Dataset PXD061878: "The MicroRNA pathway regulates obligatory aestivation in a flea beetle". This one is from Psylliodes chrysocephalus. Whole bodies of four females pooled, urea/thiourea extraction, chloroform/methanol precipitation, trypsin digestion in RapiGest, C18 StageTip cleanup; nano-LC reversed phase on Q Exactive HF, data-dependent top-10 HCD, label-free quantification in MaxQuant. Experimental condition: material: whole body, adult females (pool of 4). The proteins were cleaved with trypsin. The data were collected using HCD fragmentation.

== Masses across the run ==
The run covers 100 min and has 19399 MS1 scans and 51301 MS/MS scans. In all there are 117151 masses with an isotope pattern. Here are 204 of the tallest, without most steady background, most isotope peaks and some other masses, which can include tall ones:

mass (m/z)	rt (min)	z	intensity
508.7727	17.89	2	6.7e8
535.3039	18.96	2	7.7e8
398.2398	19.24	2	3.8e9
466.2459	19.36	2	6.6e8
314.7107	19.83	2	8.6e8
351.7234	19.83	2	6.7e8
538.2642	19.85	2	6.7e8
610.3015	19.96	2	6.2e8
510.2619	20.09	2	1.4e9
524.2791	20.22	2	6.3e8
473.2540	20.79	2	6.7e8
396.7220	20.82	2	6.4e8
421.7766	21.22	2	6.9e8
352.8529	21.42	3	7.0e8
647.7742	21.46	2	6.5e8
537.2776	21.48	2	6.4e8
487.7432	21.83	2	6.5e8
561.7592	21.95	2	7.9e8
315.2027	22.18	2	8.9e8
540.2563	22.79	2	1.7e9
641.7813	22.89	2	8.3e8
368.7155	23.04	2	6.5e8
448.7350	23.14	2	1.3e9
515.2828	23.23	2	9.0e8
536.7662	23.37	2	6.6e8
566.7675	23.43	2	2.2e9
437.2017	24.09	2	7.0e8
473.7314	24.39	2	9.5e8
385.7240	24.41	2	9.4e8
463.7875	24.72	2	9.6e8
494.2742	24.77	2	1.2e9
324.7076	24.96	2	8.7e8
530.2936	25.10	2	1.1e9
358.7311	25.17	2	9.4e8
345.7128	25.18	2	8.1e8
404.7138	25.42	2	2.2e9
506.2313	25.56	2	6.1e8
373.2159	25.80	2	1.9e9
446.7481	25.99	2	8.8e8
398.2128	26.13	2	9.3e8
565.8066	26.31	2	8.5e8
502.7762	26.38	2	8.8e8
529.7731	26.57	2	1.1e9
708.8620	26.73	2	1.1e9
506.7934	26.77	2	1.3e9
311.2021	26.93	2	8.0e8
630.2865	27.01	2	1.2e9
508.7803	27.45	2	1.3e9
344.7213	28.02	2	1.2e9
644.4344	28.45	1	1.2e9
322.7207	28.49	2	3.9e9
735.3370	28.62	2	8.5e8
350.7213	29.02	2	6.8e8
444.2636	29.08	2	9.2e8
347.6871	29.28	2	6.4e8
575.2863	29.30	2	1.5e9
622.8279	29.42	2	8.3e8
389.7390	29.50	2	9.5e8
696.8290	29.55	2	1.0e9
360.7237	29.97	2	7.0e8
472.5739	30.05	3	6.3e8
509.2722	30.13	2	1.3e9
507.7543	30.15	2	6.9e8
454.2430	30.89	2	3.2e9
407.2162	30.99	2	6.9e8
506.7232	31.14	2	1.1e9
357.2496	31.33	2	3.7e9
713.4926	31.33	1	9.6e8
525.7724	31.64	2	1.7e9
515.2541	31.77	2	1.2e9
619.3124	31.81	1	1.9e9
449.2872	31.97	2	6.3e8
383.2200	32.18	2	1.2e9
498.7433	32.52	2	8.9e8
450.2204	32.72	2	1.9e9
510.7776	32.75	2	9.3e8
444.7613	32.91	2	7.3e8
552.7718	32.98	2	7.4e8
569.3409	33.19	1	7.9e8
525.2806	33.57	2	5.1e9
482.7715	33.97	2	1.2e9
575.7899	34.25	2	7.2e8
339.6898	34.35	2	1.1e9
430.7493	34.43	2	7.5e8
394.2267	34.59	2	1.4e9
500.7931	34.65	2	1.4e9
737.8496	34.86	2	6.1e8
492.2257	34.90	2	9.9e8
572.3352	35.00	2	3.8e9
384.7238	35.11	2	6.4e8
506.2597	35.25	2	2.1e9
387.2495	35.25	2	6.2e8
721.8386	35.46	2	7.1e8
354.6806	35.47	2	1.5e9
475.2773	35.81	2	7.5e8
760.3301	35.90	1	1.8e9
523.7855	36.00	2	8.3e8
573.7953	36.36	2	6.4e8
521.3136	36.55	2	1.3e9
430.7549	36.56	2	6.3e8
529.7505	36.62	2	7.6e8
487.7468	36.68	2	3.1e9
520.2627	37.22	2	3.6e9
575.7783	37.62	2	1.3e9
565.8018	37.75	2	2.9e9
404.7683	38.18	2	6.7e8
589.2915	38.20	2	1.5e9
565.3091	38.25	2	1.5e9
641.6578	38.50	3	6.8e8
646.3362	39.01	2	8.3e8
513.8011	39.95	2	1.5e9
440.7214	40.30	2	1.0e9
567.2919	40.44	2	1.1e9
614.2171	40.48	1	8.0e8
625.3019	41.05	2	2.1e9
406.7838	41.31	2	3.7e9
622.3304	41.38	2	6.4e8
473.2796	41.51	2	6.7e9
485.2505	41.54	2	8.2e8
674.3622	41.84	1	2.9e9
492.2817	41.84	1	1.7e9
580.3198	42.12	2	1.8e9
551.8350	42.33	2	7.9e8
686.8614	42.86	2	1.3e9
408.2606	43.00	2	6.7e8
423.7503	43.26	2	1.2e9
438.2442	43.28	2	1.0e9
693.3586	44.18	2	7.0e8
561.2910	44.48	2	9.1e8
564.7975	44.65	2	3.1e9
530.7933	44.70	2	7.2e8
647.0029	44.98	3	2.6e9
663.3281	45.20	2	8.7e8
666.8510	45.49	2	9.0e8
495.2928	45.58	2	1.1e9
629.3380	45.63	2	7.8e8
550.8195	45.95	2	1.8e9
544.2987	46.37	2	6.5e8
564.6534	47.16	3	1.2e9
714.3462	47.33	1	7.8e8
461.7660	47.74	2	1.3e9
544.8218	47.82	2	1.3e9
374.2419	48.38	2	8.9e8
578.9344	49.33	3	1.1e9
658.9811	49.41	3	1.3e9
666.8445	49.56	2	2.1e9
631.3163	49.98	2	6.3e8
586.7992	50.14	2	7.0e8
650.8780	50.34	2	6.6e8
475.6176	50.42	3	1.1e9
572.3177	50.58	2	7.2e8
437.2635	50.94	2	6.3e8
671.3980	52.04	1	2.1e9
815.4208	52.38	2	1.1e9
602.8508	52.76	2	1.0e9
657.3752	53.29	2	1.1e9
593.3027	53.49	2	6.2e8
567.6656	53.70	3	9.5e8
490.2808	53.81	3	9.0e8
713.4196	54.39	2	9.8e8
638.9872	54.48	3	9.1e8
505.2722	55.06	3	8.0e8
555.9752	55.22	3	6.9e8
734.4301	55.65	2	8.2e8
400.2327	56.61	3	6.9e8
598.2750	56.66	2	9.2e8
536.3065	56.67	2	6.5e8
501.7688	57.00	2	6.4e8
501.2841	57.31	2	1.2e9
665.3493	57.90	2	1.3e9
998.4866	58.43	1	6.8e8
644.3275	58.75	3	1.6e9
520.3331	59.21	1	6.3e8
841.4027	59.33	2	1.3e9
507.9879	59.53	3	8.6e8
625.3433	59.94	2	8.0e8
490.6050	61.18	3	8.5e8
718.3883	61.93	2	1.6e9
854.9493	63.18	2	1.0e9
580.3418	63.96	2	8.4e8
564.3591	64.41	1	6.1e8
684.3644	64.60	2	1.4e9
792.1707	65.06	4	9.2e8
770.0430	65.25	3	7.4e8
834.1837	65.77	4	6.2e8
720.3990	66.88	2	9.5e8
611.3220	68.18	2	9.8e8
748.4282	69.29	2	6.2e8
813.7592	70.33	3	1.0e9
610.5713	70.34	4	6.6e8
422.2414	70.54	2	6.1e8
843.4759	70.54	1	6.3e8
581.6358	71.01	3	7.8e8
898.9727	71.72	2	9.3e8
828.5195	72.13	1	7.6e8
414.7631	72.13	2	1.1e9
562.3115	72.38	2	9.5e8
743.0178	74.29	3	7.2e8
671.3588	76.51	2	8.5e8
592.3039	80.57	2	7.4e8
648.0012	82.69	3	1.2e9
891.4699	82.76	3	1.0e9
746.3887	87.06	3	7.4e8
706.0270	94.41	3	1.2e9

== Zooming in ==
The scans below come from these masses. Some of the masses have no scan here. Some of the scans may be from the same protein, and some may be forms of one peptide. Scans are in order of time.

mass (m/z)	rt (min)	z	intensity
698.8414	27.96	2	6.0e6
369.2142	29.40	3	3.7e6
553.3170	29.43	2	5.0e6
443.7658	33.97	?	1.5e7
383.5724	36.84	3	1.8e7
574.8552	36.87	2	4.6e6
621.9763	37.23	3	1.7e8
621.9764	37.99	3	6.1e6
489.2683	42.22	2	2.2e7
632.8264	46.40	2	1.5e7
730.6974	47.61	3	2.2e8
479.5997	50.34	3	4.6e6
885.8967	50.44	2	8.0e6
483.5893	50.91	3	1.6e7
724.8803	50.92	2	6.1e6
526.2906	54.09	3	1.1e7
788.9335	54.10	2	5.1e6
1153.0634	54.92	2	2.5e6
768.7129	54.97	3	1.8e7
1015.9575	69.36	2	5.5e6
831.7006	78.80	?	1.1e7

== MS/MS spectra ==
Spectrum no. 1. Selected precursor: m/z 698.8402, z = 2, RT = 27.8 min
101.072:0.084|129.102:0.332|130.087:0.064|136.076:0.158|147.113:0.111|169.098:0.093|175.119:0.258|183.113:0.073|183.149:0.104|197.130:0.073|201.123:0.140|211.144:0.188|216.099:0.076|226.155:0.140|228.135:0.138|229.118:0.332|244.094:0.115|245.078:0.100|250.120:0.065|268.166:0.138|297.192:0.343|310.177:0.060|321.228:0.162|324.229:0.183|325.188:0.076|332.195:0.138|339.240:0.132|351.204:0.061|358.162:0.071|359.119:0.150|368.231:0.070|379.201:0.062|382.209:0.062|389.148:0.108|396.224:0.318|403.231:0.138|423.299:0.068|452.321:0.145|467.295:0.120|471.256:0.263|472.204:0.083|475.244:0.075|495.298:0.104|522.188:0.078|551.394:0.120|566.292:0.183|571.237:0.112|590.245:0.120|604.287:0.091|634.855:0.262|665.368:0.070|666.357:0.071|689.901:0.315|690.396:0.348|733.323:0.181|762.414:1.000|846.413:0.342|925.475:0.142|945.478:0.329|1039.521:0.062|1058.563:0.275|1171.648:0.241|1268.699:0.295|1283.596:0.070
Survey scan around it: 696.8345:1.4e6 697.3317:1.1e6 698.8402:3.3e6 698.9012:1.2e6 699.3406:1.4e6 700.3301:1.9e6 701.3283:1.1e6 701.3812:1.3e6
What it could be:
#1 IDENYPVYANAK 99%
From: Glucosidase II subunit alpha (PSYICH_LOCUS11593, A0A9P0GJ09)
Ion assignments: 129.102 y(1)-H2O | 130.087 y(1)-NH3 | 136.076 imm(Y) | 147.113 y(1) | 201.123 a(2) | 229.118 b(2) | 332.195 y(3) | 358.162 b(3) | 359.119 internal-DEN | 403.231 y(4) | 472.204 b(4) | 566.292 y(5) | 665.368 y(6) | 762.414 y(7) | 925.475 y(8) | 1039.521 y(9) | 1283.596 y(11)

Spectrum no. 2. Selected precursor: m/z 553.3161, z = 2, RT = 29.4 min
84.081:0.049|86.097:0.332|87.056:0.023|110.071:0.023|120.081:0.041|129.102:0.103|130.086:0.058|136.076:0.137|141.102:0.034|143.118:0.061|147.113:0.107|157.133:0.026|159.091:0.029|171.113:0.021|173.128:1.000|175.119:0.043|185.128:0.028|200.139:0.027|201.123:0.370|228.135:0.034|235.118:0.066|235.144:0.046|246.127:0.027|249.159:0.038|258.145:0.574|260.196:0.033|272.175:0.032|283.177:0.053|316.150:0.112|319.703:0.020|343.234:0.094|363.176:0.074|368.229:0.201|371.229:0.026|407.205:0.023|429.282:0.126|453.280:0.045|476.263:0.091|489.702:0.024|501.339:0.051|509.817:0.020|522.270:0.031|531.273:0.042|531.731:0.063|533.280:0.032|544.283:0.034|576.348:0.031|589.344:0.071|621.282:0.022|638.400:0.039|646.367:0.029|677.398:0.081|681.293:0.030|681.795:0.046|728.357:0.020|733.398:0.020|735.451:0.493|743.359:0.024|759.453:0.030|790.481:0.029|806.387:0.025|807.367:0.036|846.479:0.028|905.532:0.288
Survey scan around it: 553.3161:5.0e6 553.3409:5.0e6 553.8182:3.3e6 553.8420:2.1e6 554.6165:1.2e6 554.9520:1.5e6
What it could be:
#1 SIDITFPGKK 98%
From: Glucosidase II subunit alpha (PSYICH_LOCUS11593, A0A9P0GJ09)
Ion assignments: 84.081 imm(K-NH3) | 86.097 imm(L/I) | 120.081 imm(F) | 129.102 y(1)-H2O | 130.086 y(1)-NH3 | 147.113 y(1) | 173.128 a(2) | 201.123 b(2) | 283.177 internal-PGK | 316.150 b(3) | 429.282 y(4) | 576.348 y(5) | 677.398 y(6) | 790.481 y(7)

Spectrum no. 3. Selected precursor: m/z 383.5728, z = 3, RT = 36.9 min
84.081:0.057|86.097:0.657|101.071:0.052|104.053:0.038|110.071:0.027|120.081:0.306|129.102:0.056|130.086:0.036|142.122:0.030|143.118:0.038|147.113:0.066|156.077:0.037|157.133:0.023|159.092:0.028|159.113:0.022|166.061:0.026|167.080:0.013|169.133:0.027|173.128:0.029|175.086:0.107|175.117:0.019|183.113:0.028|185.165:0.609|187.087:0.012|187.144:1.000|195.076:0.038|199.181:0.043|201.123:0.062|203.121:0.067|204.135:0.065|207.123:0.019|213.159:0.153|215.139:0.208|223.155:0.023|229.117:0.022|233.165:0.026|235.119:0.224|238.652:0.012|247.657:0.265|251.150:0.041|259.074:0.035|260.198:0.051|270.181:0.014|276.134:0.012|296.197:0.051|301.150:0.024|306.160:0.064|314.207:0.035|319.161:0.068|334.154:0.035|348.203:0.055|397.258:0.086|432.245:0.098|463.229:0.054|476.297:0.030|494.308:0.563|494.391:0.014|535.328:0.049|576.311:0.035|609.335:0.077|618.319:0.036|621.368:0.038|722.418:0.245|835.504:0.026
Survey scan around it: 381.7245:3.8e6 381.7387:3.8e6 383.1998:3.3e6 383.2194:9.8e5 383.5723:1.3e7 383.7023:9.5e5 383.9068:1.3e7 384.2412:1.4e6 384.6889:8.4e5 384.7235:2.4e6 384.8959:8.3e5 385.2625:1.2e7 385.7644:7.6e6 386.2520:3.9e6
What it could be:
#1 LVTILDPHIK 99%
From: Glucosidase II subunit alpha (PSYICH_LOCUS11593, A0A9P0GJ09)
Ion assignments: 84.081 imm(K-NH3) | 86.097 imm(L/I) | 110.071 imm(H) | 129.102 y(1)-H2O | 130.086 y(1)-NH3 | 147.113 y(1) | 173.128 internal-VT-CO | 183.113 internal-VT-H2O | 185.165 a(2) | 187.144 internal-TI-CO | 201.123 internal-VT | 207.123 internal-PH-CO | 213.159 b(2) | 215.139 internal-TI | 223.155 internal-HI-CO | 229.117 internal-LD | 235.119 internal-PH | 247.657 y(4)(2+) | 251.150 internal-HI | 260.198 y(2) | 296.197 b(3)-H2O | 314.207 b(3) | 348.203 internal-PHI | 397.258 y(3) | 463.229 internal-LDPH | 476.297 y(4)-H2O | 494.308 y(4) | 609.335 y(5) | 722.418 y(6) | 835.504 y(7)

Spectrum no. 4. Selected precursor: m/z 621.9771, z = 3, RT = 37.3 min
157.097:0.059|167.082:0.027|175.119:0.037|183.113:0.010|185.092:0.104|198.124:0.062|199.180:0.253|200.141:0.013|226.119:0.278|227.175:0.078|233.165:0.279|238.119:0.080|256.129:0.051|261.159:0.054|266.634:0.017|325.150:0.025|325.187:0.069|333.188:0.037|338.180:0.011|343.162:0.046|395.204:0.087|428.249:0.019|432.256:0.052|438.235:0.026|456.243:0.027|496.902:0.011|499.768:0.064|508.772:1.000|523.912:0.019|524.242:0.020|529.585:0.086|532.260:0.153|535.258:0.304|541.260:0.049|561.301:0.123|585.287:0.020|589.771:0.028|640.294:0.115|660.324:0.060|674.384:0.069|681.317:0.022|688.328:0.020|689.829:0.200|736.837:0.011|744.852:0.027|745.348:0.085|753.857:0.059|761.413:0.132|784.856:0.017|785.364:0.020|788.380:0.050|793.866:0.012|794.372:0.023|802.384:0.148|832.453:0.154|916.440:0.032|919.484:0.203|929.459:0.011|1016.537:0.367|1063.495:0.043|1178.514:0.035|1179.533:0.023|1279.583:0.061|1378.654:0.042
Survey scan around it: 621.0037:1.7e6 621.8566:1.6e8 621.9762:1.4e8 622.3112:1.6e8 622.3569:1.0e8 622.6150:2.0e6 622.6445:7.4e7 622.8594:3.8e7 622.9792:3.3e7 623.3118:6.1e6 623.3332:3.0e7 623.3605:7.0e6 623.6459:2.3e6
What it could be:
#1 FIPQVTDFQQQHGYR 75%
Ion assignments: 175.119 y(1) | 233.165 a(2) | 261.159 b(2) | 266.634 y(4)(2+) | 325.187 internal-PQV | 338.180 y(2) | 395.204 y(3) | 532.260 y(4) | 535.258 y(13)(3+) | 541.260 internal-PQVTD | 589.771 y(9)(2+) | 640.294 y(10)(2+) | 660.324 y(5) | 681.317 y(11)-NH3(2+) | 688.328 internal-PQVTDF | 689.829 y(11)(2+) | 744.852 y(12)-H2O(2+) | 745.348 y(12)-NH3(2+) | 753.857 y(12)(2+) | 788.380 y(6) | 793.866 y(13)-NH3(2+) | 794.372 y(13)-NH3(2+)+i | 802.384 y(13)(2+) | 916.440 y(7) | 1063.495 y(8) | 1279.583 y(10) | 1378.654 y(11)

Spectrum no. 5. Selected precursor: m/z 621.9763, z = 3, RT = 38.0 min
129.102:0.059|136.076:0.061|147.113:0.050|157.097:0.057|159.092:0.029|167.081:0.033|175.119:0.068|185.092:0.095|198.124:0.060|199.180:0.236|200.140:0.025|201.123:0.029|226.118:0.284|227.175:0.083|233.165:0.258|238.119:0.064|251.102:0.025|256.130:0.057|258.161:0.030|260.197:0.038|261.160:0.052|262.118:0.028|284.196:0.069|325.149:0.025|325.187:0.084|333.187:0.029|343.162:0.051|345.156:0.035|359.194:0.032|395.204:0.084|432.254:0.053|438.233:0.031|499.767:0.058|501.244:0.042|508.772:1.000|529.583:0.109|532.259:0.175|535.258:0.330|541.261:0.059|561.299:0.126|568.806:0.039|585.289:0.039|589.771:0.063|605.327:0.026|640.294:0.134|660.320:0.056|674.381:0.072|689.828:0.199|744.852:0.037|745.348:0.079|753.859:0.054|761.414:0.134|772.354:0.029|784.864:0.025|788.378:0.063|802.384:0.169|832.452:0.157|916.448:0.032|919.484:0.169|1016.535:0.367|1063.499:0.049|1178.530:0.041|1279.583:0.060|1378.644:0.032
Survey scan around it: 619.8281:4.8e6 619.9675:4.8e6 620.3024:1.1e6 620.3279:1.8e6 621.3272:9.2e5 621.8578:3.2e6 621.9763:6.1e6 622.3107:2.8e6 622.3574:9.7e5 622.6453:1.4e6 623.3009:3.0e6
What it could be:
#1 FIPQVTDFQQQHGYR 75%
Ion assignments: 136.076 imm(Y) | 175.119 y(1) | 233.165 a(2) | 261.160 b(2) | 325.187 internal-PQV | 395.204 y(3) | 532.259 y(4) | 535.258 y(13)(3+) | 541.261 internal-PQVTD | 589.771 y(9)(2+) | 640.294 y(10)(2+) | 660.320 y(5) | 689.828 y(11)(2+) | 744.852 y(12)-H2O(2+) | 745.348 y(12)-NH3(2+) | 753.859 y(12)(2+) | 788.378 y(6) | 802.384 y(13)(2+) | 916.448 y(7) | 1063.499 y(8) | 1178.530 y(9) | 1279.583 y(10) | 1378.644 y(11)

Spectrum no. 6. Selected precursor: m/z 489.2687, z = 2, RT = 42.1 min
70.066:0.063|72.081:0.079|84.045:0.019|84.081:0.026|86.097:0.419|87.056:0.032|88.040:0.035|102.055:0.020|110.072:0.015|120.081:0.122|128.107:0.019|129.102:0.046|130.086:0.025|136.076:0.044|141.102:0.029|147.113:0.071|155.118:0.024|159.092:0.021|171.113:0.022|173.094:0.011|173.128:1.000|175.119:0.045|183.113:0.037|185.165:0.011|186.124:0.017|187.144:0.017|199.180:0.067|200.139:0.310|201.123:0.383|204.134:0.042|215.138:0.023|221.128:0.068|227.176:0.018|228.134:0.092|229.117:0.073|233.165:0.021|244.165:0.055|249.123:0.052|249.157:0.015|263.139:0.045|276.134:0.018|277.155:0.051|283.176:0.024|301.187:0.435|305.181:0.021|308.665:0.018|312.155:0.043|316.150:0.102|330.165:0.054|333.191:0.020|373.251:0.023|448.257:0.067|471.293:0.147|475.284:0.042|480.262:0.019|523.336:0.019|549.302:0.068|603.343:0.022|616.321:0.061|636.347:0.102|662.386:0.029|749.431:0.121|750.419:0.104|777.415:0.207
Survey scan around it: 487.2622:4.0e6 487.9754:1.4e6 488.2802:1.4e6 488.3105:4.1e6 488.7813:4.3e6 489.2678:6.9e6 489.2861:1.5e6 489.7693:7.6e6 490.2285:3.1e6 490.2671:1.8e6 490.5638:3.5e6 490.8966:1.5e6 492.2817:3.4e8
Against scan 2, the neutral mass is about 128.09 Da lighter. The peaks in common include scan 2's b(2), b(3) and y(1). Shifted by that mass: scan 2's y(4) to 301.187 (y(3) here), y(5) to 448.257 (y(4) here), y(6) to 549.302 (y(5) here), y(7) to 662.386 (y(6) here).
What it could be:
#1 SIDITFPGK 99%
From: Glucosidase II subunit alpha (PSYICH_LOCUS11593, A0A9P0GJ09)
Ion assignments: 70.066 imm(P) | 84.081 imm(K-NH3) | 86.097 imm(L/I) | 88.040 imm(D) | 120.081 imm(F) | 129.102 y(1)-H2O | 130.086 y(1)-NH3 | 147.113 y(1) | 173.128 a(2) | 183.113 b(2)-H2O | 186.124 y(2)-H2O | 187.144 internal-IT-CO | 201.123 b(2) | 204.134 y(2) | 215.138 internal-IT | 221.128 internal-TF-CO | 229.117 internal-ID | 249.123 internal-TF | 283.176 y(3)-H2O | 301.187 y(3) | 312.155 internal-DIT-H2O | 316.150 b(3) | 330.165 internal-DIT | 448.257 y(4) | 480.262 parent-H2O(2+) | 549.302 y(5) | 662.386 y(6) | 777.415 y(7)

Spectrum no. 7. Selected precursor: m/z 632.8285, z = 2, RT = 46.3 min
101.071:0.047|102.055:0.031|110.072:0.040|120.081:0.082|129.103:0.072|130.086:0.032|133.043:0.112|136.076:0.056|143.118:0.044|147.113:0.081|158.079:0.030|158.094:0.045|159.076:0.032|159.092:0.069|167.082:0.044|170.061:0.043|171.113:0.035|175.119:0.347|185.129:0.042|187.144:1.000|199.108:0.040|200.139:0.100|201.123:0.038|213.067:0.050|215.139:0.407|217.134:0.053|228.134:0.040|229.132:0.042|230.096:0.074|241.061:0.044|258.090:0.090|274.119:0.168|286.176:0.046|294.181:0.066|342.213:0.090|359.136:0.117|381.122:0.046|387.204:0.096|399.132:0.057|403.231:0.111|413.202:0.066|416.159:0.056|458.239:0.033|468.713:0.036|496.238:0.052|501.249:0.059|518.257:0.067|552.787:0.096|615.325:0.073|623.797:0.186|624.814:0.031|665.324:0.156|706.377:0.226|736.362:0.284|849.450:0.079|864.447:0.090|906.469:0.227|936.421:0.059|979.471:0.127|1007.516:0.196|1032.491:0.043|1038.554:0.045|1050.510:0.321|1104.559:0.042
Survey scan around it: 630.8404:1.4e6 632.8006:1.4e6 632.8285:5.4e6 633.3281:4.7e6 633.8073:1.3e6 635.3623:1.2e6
What it could be:
#1 TLADGTPLSDFK 90%
From: Glucosidase II subunit alpha (PSYICH_LOCUS11593, A0A9P0GJ09)
Ion assignments: 120.081 imm(F) | 129.103 y(1)-H2O | 130.086 y(1)-NH3 | 147.113 y(1) | 187.144 a(2) | 215.139 b(2) | 286.176 b(3) | 294.181 y(2) | 413.202 internal-PLSD | 496.238 y(4) | 706.377 y(6) | 864.447 y(8) | 979.471 y(9) | 1032.491 y(10)-H2O | 1050.510 y(10)
Probable co-eluting peptide: C[Carbamidomethyl]PTGLAFDLDR, charge 2, m/z 632.80; its peaks: 175.119 y(1) | 258.090 b(2) | 359.136 b(3) | 403.231 y(3) | 416.159 b(4) | 518.257 y(4) | 665.324 y(5) | 736.362 y(6) | 849.450 y(7) | 906.469 y(8) | 1007.516 y(9)

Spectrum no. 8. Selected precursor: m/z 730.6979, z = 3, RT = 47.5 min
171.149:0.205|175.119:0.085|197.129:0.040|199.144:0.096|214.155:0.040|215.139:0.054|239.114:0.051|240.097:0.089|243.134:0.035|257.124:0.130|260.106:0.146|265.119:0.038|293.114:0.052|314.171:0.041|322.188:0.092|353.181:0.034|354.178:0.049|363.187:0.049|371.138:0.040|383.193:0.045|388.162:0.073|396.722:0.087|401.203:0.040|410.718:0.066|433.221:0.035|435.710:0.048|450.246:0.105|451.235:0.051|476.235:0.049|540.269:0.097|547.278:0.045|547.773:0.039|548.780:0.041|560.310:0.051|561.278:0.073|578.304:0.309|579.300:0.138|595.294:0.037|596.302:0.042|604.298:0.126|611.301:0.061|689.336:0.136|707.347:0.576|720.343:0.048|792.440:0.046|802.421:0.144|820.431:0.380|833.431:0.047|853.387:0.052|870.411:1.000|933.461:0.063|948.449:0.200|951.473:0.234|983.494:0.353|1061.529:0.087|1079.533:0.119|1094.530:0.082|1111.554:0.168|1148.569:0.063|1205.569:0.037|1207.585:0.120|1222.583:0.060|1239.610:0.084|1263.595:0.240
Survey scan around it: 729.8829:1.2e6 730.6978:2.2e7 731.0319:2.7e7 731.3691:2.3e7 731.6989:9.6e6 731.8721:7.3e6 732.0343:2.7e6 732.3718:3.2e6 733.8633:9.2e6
What it could be:
#1 ELAHQQIMQQIYEQQFR 75%
Ion assignments: 175.119 y(1) | 215.139 a(2) | 243.134 b(2) | 257.124 internal-QQ | 260.106 internal-MQ | 265.119 internal-YE-CO | 293.114 internal-YE | 314.171 b(3) | 322.188 y(2) | 354.178 b(6)(2+) | 388.162 internal-MQQ | 410.718 b(7)(2+) | 433.221 b(4)-H2O | 435.710 y(6)(2+) | 450.246 y(3) | 476.235 b(8)(2+) | 540.269 b(9)(2+) | 547.278 y(8)-H2O(2+) | 561.278 b(5)-H2O | 578.304 y(4) | 595.294 b(10)-H2O(2+) | 604.298 b(10)(2+) | 611.301 y(9)-H2O(2+) | 689.336 b(6)-H2O | 707.347 b(6) | 792.440 a(7) | 802.421 b(7)-H2O | 820.431 b(7) | 853.387 y(6)-NH3 | 870.411 y(6) | 933.461 b(8)-H2O | 951.473 b(8) | 983.494 y(7) | 1061.529 b(9)-H2O | 1079.533 b(9) | 1094.530 y(8)-NH3 | 1111.554 y(8) | 1207.585 b(10) | 1222.583 y(9)-NH3 | 1239.610 y(9)

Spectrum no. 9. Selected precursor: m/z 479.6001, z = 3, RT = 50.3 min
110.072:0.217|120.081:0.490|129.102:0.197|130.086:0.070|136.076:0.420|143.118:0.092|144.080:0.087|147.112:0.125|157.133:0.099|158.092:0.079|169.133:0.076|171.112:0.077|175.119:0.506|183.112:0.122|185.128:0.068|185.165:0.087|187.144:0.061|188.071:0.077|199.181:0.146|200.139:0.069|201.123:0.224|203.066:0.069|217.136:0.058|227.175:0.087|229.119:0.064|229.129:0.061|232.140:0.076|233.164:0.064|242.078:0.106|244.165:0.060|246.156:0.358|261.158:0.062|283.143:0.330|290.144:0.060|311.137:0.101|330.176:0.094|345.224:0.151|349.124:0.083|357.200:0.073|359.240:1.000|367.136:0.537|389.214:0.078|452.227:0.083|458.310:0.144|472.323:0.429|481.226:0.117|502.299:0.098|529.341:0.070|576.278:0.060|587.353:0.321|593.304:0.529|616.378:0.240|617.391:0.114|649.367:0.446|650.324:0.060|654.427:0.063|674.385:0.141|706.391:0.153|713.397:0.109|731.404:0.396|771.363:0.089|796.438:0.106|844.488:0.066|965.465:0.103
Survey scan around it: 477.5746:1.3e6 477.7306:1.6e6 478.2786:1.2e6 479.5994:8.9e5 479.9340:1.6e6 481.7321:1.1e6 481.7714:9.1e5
What it could be:
#1 DNHILLGSDILAR 99%
From: Glucosidase II subunit alpha (PSYICH_LOCUS11593, A0A9P0GJ09)
Ion assignments: 110.072 imm(H) | 143.118 internal-LG-CO | 157.133 internal-LA-CO | 158.092 y(1)-NH3 | 171.112 internal-LG | 175.119 y(1) | 185.128 internal-LA | 199.181 internal-IL-CO | 201.123 internal-DI-CO | 203.066 internal-SD | 227.175 internal-IL | 229.119 internal-DI | 229.129 y(2)-NH3 | 246.156 y(2) | 349.124 b(3)-H2O | 357.200 y(7)-H2O(2+) | 359.240 y(3) | 367.136 b(3) | 472.323 y(4) | 576.278 b(5)-NH3 | 587.353 y(5) | 593.304 b(5) | 674.385 y(6) | 706.391 b(6) | 713.397 y(7)-H2O | 731.404 y(7) | 844.488 y(8) | 965.465 b(9)

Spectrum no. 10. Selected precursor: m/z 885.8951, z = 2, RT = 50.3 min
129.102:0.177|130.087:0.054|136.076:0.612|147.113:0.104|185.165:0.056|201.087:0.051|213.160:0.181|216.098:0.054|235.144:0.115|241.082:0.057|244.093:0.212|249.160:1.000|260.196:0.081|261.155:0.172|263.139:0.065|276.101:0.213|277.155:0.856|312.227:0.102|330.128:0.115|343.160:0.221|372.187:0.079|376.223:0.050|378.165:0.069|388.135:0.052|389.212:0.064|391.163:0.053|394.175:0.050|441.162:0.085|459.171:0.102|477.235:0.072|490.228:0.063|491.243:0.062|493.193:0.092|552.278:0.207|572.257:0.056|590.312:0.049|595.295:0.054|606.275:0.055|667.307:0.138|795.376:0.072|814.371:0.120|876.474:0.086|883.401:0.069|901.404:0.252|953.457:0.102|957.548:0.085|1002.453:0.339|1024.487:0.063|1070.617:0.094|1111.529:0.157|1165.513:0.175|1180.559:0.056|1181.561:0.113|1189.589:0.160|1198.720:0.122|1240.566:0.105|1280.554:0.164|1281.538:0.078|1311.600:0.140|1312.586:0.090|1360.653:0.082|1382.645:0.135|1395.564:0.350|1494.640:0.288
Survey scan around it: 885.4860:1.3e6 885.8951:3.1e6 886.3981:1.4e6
What it could be:
#1 LYVDDYTSFDYQNK 99%
From: Glucosidase II subunit alpha (PSYICH_LOCUS11593, A0A9P0GJ09)
Ion assignments: 129.102 y(1)-H2O | 130.087 y(1)-NH3 | 136.076 imm(Y) | 147.113 y(1) | 235.144 internal-YV-CO | 249.160 a(2) | 261.155 y(2) | 263.139 internal-YV | 277.155 b(2) | 330.128 internal-VDD | 372.187 y(3)-NH3 | 376.223 b(3) | 378.165 internal-YVD | 389.212 y(3) | 493.193 internal-YVDD | 552.278 y(4) | 606.275 b(5) | 667.307 y(5) | 814.371 y(6) | 883.401 y(7)-H2O | 901.404 y(7) | 1002.453 y(8) | 1165.513 y(9) | 1280.554 y(10) | 1395.564 y(11) | 1494.640 y(12)

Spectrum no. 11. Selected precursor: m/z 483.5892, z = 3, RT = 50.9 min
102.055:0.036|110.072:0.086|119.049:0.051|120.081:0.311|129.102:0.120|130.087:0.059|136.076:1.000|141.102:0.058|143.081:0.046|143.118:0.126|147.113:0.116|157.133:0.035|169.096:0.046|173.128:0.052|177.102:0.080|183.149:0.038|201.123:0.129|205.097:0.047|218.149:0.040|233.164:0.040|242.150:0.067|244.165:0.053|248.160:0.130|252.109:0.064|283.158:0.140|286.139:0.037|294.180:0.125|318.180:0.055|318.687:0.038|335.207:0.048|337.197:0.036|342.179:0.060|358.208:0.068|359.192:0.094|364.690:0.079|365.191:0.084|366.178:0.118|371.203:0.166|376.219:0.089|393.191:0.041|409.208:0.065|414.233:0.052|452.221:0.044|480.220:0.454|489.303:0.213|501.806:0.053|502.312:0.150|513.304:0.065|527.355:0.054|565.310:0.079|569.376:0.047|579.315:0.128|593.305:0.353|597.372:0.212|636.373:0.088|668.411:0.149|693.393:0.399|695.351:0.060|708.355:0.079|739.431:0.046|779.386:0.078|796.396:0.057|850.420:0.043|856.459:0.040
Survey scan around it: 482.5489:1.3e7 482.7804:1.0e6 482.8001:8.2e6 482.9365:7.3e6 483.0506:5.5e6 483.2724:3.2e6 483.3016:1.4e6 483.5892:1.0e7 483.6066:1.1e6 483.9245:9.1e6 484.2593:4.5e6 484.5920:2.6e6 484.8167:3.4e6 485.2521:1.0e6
What it could be:
#1 DIHNIYGFLQTK 99%
From: Glucosidase II subunit alpha (PSYICH_LOCUS11593, A0A9P0GJ09)
Ion assignments: 110.072 imm(H) | 120.081 imm(F) | 129.102 y(1)-H2O | 130.087 y(1)-NH3 | 136.076 imm(Y) | 147.113 y(1) | 177.102 internal-GF-CO | 201.123 a(2) | 205.097 internal-GF | 242.150 internal-LQ | 248.160 y(2) | 252.109 internal-HN | 318.180 internal-GFL | 318.687 y(5)(2+) | 358.208 y(3)-H2O | 359.192 y(3)-NH3 | 365.191 internal-IHN | 366.178 b(3) | 376.219 y(3) | 480.220 b(4) | 489.303 y(4) | 565.310 a(5) | 593.305 b(5) | 636.373 y(5) | 693.393 y(6) | 856.459 y(7)

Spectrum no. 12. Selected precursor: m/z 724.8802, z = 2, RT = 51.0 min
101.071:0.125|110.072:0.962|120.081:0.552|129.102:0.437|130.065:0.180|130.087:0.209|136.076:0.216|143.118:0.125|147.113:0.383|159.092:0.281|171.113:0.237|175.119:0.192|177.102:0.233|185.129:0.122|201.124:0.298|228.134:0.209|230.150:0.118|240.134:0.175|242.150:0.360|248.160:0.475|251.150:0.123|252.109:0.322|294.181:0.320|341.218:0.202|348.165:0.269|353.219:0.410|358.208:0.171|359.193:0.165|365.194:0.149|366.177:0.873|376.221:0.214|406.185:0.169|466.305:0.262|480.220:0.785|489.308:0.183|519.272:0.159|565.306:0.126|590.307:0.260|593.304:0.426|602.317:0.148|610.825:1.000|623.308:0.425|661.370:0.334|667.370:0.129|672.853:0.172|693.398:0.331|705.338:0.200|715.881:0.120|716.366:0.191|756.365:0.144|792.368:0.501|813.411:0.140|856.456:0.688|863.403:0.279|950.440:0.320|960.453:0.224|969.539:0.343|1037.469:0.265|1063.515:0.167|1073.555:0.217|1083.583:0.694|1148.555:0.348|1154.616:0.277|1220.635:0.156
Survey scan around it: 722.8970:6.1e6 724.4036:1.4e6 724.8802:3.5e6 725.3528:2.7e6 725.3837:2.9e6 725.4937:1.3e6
Same neutral mass as scan 11, in a different charge state and at about the same time. Recurring here: scan 11's b(4), b(5), y(1), y(2), y(3), y(4), y(6) and y(7).
What it could be:
#1 DIHNIYGFLQTK 99%
From: Glucosidase II subunit alpha (PSYICH_LOCUS11593, A0A9P0GJ09)
Ion assignments: 101.071 imm(Q) | 110.072 imm(H) | 120.081 imm(F) | 129.102 y(1)-H2O | 130.087 y(1)-NH3 | 136.076 imm(Y) | 147.113 y(1) | 201.124 a(2) | 228.134 internal-NI | 230.150 y(2)-H2O | 248.160 y(2) | 251.150 internal-IH | 252.109 internal-HN | 348.165 b(3)-H2O | 358.208 y(3)-H2O | 359.193 y(3)-NH3 | 365.194 internal-IHN | 366.177 b(3) | 376.221 y(3) | 480.220 b(4) | 489.308 y(4) | 565.306 a(5) | 593.304 b(5) | 602.317 y(10)-NH3(2+) | 610.825 y(10)(2+) | 667.370 y(11)(2+) | 693.398 y(6) | 715.881 parent-H2O(2+) | 716.366 parent-NH3(2+) | 756.365 b(6) | 856.456 y(7) | 960.453 b(8) | 969.539 y(8) | 1083.583 y(9) | 1220.635 y(10)
Probable co-eluting peptide: VAAINAAGQGPWSSASDAIC[Carbamidomethyl]AR, charge 3, m/z 725.02; its peaks: 171.113 b(2) | 175.119 y(1) | 242.150 b(3) | 406.185 y(3) | 519.272 y(4) | 590.307 y(5) | 705.338 y(6) | 792.368 y(7) | 863.403 y(8) | 950.440 y(9) | 1037.469 y(10)

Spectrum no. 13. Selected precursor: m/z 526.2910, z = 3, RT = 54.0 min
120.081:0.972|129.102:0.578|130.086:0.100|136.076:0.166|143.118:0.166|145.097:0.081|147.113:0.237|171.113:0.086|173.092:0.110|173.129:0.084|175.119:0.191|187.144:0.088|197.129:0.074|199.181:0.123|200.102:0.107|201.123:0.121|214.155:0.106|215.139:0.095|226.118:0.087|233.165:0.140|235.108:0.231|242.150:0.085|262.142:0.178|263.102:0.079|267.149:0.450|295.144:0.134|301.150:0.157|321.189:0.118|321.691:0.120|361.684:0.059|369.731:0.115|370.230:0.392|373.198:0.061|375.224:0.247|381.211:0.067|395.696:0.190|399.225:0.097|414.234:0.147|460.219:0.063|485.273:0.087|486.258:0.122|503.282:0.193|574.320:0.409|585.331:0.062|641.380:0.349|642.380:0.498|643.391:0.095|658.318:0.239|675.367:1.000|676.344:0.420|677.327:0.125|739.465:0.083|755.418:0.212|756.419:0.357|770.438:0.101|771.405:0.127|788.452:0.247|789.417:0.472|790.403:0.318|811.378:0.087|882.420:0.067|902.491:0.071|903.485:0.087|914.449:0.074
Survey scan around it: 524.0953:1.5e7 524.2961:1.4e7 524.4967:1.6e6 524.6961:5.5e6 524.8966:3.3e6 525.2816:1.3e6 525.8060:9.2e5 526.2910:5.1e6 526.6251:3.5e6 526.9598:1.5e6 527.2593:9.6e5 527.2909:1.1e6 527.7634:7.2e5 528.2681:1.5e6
What it could be:
#1 DFKPTSLLTAQLDK 99%
From: Glucosidase II subunit alpha (PSYICH_LOCUS11593, A0A9P0GJ09)
Ion assignments: 120.081 imm(F) | 129.102 y(1)-H2O | 130.086 y(1)-NH3 | 145.097 internal-TA-CO | 147.113 y(1) | 173.092 internal-TA | 173.129 internal-SL-CO | 187.144 internal-LT-CO | 197.129 internal-LT-H2O | 200.102 internal-AQ | 201.123 internal-SL | 214.155 internal-QL-CO | 215.139 internal-LT | 235.108 a(2) | 242.150 internal-QL | 262.142 y(2) | 263.102 b(2) | 301.150 internal-TAQ | 375.224 y(3) | 399.225 internal-PTSL | 414.234 internal-KPTS | 485.273 y(4)-H2O | 486.258 y(4)-NH3 | 503.282 y(4) | 574.320 y(5) | 658.318 b(6)-H2O | 675.367 y(6) | 770.438 y(7)-H2O | 771.405 b(7)-H2O | 788.452 y(7) | 789.417 b(7) | 902.491 b(8)

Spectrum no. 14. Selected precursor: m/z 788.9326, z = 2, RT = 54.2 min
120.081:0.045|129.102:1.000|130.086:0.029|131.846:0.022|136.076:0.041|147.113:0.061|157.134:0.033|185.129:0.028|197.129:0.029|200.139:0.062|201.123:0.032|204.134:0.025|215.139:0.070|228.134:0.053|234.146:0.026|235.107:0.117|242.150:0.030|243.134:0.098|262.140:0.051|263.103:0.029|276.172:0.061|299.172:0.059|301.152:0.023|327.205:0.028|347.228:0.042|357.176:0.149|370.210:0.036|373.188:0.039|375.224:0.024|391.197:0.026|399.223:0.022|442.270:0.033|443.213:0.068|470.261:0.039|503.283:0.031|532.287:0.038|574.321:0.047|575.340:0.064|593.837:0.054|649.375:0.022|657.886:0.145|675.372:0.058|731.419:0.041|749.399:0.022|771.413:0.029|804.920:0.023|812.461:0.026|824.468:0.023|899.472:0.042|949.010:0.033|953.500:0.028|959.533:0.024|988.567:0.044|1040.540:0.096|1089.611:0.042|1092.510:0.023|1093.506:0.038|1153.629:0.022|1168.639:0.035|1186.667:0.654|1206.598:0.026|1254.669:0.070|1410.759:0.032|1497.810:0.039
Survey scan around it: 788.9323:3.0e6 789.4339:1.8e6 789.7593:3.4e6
Same neutral mass as scan 13, at another charge and at about the same time. Shared peaks include that scan's b(2), y(1), y(2), y(3), y(4), y(5) and y(6).
What it could be:
#1 DFKPTSLLTAQLDK 99%
From: Glucosidase II subunit alpha (PSYICH_LOCUS11593, A0A9P0GJ09)
Ion assignments: 120.081 imm(F) | 129.102 y(1)-H2O | 130.086 y(1)-NH3 | 147.113 y(1) | 235.107 a(2) | 262.140 y(2) | 263.103 b(2) | 301.152 internal-TAQ | 327.205 internal-KPT | 373.188 b(3)-H2O | 375.224 y(3) | 391.197 b(3) | 399.223 internal-PTSL | 442.270 y(8)-H2O(2+) | 503.283 y(4) | 574.321 y(5) | 593.837 y(11)(2+) | 649.375 y(12)-NH3(2+) | 657.886 y(12)(2+) | 675.372 y(6) | 731.419 y(13)(2+) | 988.567 y(9) | 1089.611 y(10) | 1186.667 y(11)
Probable co-eluting peptide: LENLVTAQSGVTLSEANHILEK, charge 3, m/z 789.43; its peaks: 243.134 b(2) | 357.176 b(3) | 470.261 b(4) | 824.468 y(7) | 953.500 y(8) | 1040.540 y(9) | 1254.669 y(11) | 1410.759 y(13)

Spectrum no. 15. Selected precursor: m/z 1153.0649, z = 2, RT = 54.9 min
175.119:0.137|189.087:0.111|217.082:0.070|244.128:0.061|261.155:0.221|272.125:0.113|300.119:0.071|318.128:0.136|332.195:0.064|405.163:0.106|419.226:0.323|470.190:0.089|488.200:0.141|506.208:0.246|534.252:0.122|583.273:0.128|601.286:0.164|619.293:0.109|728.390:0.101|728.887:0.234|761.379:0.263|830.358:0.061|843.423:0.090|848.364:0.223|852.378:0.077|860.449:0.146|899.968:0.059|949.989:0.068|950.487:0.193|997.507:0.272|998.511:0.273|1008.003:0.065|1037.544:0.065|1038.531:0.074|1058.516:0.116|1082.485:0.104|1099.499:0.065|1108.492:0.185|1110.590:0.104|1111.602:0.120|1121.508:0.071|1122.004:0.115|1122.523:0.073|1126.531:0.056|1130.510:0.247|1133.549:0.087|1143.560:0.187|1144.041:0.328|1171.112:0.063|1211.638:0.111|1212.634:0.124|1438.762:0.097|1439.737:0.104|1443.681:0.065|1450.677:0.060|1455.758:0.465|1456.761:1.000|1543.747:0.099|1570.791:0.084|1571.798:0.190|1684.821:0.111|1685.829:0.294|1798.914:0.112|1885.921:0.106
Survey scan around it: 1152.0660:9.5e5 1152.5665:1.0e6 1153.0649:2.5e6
What it could be:
#1 STTDTLNDPFTLHVNLDSANK picked at isotope +2 99%
From: Glucosidase II subunit alpha (PSYICH_LOCUS11593, A0A9P0GJ09)
Ion assignments: 189.087 b(2) | 217.082 internal-TD | 244.128 y(2)-NH3 | 261.155 y(2) | 272.125 b(3)-H2O | 300.119 internal-TTD-H2O | 318.128 internal-TTD | 332.195 y(3) | 405.163 b(4) | 419.226 y(4) | 488.200 b(5)-H2O | 506.208 b(5) | 534.252 y(5) | 601.286 b(6)-H2O | 619.293 b(6) | 728.390 y(13)(2+) | 728.887 y(13)(2+)+i | 761.379 y(7) | 830.358 b(8)-H2O | 843.423 y(8)-NH3 | 848.364 b(8) | 860.449 y(8) | 949.989 y(17)(2+) | 950.487 y(17)(2+)+i | 997.507 y(9) | 998.511 y(9)+i | 1110.590 y(10) | 1111.602 y(10)+i | 1143.560 parent-NH3(2+) | 1211.638 y(11) | 1212.634 y(11)+i | 1443.681 b(13) | 1455.758 y(13) | 1456.761 y(13)+i | 1570.791 y(14) | 1571.798 y(14)+i | 1684.821 y(15) | 1685.829 y(15)+i

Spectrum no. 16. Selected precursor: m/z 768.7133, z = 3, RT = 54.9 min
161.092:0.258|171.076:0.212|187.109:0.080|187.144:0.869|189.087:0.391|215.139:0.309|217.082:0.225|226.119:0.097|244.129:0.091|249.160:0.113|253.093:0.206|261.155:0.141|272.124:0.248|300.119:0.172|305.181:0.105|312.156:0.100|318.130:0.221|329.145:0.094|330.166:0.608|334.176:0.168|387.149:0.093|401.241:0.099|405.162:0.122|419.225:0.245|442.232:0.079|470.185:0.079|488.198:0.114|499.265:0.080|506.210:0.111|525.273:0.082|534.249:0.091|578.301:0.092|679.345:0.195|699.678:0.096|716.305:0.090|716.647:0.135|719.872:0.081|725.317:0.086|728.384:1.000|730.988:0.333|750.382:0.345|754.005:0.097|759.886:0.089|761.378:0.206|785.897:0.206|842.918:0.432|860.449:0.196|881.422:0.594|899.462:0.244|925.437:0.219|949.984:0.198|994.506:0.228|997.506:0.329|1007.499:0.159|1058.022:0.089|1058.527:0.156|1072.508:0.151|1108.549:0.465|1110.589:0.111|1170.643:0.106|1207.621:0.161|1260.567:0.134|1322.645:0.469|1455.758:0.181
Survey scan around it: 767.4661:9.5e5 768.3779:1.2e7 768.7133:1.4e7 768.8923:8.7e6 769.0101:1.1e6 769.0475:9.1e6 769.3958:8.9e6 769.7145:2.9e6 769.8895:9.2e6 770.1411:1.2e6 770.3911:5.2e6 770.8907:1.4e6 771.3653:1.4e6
What it could be:
#1 STTDTLNDPFTLHVNLDSANK picked at isotope +1 99%
From: Glucosidase II subunit alpha (PSYICH_LOCUS11593, A0A9P0GJ09)
Ion assignments: 161.092 a(2) | 171.076 b(2)-H2O | 187.144 internal-TL-CO | 189.087 b(2) | 215.139 internal-TL | 217.082 internal-TD | 244.129 y(2)-NH3 | 261.155 y(2) | 272.124 b(3)-H2O | 300.119 internal-TTD-H2O | 312.156 internal-DTL-H2O | 318.130 internal-TTD | 330.166 internal-DTL | 387.149 b(4)-H2O | 405.162 b(4) | 419.225 y(4) | 442.232 internal-VNLD | 488.198 b(5)-H2O | 499.265 internal-FTLH | 506.210 b(5) | 534.249 y(5) | 716.305 b(7)-NH3 | 719.872 y(13)-NH3(2+) | 728.384 y(13)(2+) | 761.378 y(7) | 785.897 y(14)(2+) | 842.918 y(15)(2+) | 860.449 y(8) | 899.462 y(16)(2+) | 949.984 y(17)(2+) | 997.506 y(9) | 1007.499 y(18)(2+) | 1058.022 y(19)(2+) | 1058.527 y(19)(2+)+i | 1108.549 y(20)(2+) | 1110.589 y(10) | 1455.758 y(13)

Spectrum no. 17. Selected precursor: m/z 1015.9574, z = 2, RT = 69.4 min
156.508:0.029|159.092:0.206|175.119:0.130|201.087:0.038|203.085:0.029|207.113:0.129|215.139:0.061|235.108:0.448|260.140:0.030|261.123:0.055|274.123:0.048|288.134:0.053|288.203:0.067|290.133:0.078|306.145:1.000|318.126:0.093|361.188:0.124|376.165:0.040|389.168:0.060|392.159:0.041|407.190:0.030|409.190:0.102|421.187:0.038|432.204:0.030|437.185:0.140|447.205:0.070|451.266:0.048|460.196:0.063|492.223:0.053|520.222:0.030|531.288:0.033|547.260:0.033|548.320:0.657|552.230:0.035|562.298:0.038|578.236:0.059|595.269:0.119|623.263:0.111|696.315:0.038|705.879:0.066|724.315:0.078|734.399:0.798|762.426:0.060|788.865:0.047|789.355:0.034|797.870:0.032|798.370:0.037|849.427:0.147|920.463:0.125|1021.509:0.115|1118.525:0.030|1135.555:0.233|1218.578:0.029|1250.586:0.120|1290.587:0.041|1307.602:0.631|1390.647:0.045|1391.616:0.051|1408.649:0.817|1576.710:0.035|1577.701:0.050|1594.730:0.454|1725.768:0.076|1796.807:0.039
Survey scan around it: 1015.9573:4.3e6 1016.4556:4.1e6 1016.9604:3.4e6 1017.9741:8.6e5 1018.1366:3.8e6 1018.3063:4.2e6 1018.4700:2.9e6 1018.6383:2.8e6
What it could be:
#1 YAAMWTGDNTADWPYLR 99%
From: Glucosidase II subunit alpha (PSYICH_LOCUS11593, A0A9P0GJ09)
Ion assignments: 159.092 imm(W) | 175.119 y(1) | 203.085 internal-AM | 207.113 a(2) | 235.108 b(2) | 261.123 internal-PY | 274.123 internal-AAM | 288.134 b(3)-H2O | 288.203 y(2) | 290.133 internal-MW-CO | 306.145 b(3) | 318.126 internal-MW | 409.190 a(4) | 437.185 b(4) | 447.205 internal-WPY | 451.266 y(3) | 531.288 y(4)-NH3 | 548.320 y(4) | 595.269 a(5) | 623.263 b(5) | 696.315 y(12)-NH3(2+) | 724.315 b(6) | 734.399 y(5) | 788.865 y(13)-H2O(2+) | 789.355 y(13)-NH3(2+) | 797.870 y(13)(2+) | 798.370 y(13)(2+)+i | 849.427 y(6) | 920.463 y(7) | 1021.509 y(8) | 1118.525 y(9)-NH3 | 1135.555 y(9) | 1250.586 y(10) | 1290.587 y(11)-NH3 | 1307.602 y(11) | 1390.647 y(12)-H2O | 1391.616 y(12)-NH3 | 1408.649 y(12) | 1576.710 y(13)-H2O | 1577.701 y(13)-NH3 | 1594.730 y(13) | 1725.768 y(14) | 1796.807 y(15)

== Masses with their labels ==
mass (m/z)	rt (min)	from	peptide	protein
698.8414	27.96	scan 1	IDENYPVYANAK	Glucosidase II subunit alpha (A0A9P0GJ09)
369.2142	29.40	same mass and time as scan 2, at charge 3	SIDITFPGKK	Glucosidase II subunit alpha (A0A9P0GJ09)
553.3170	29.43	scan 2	SIDITFPGKK	Glucosidase II subunit alpha (A0A9P0GJ09)
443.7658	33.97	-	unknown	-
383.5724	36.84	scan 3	LVTILDPHIK	Glucosidase II subunit alpha (A0A9P0GJ09)
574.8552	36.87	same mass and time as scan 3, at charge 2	LVTILDPHIK	Glucosidase II subunit alpha (A0A9P0GJ09)
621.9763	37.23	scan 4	FIPQVTDFQQQHGYR (uncertain)	-
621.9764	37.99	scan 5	FIPQVTDFQQQHGYR (uncertain)	-
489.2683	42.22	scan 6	SIDITFPGK	Glucosidase II subunit alpha (A0A9P0GJ09)
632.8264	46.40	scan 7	TLADGTPLSDFK	Glucosidase II subunit alpha (A0A9P0GJ09)
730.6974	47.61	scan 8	ELAHQQIMQQIYEQQFR (uncertain)	-
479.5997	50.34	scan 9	DNHILLGSDILAR	Glucosidase II subunit alpha (A0A9P0GJ09)
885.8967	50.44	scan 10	LYVDDYTSFDYQNK	Glucosidase II subunit alpha (A0A9P0GJ09)
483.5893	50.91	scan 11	DIHNIYGFLQTK	Glucosidase II subunit alpha (A0A9P0GJ09)
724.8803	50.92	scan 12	DIHNIYGFLQTK	Glucosidase II subunit alpha (A0A9P0GJ09)
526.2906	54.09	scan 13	DFKPTSLLTAQLDK	Glucosidase II subunit alpha (A0A9P0GJ09)
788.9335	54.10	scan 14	DFKPTSLLTAQLDK	Glucosidase II subunit alpha (A0A9P0GJ09)
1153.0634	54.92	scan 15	STTDTLNDPFTLHVNLDSANK picked at isotope +2	Glucosidase II subunit alpha (A0A9P0GJ09)
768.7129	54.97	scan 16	STTDTLNDPFTLHVNLDSANK picked at isotope +1	Glucosidase II subunit alpha (A0A9P0GJ09)
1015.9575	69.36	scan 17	YAAMWTGDNTADWPYLR	Glucosidase II subunit alpha (A0A9P0GJ09)
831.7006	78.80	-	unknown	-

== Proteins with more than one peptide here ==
- Scans 1, 2, 3, 6, 7, 9, 10, 11, 12, 13, 14, 15, 16 and 17: 11 peptides of Glucosidase II subunit alpha (PSYICH_LOCUS11593, A0A9P0GJ09). These scans cover residues 7-20, 331-352, 434-445, 475-491, 604-616, 625-634, 683-703, 708-721 and 776-787 of its 802 residues.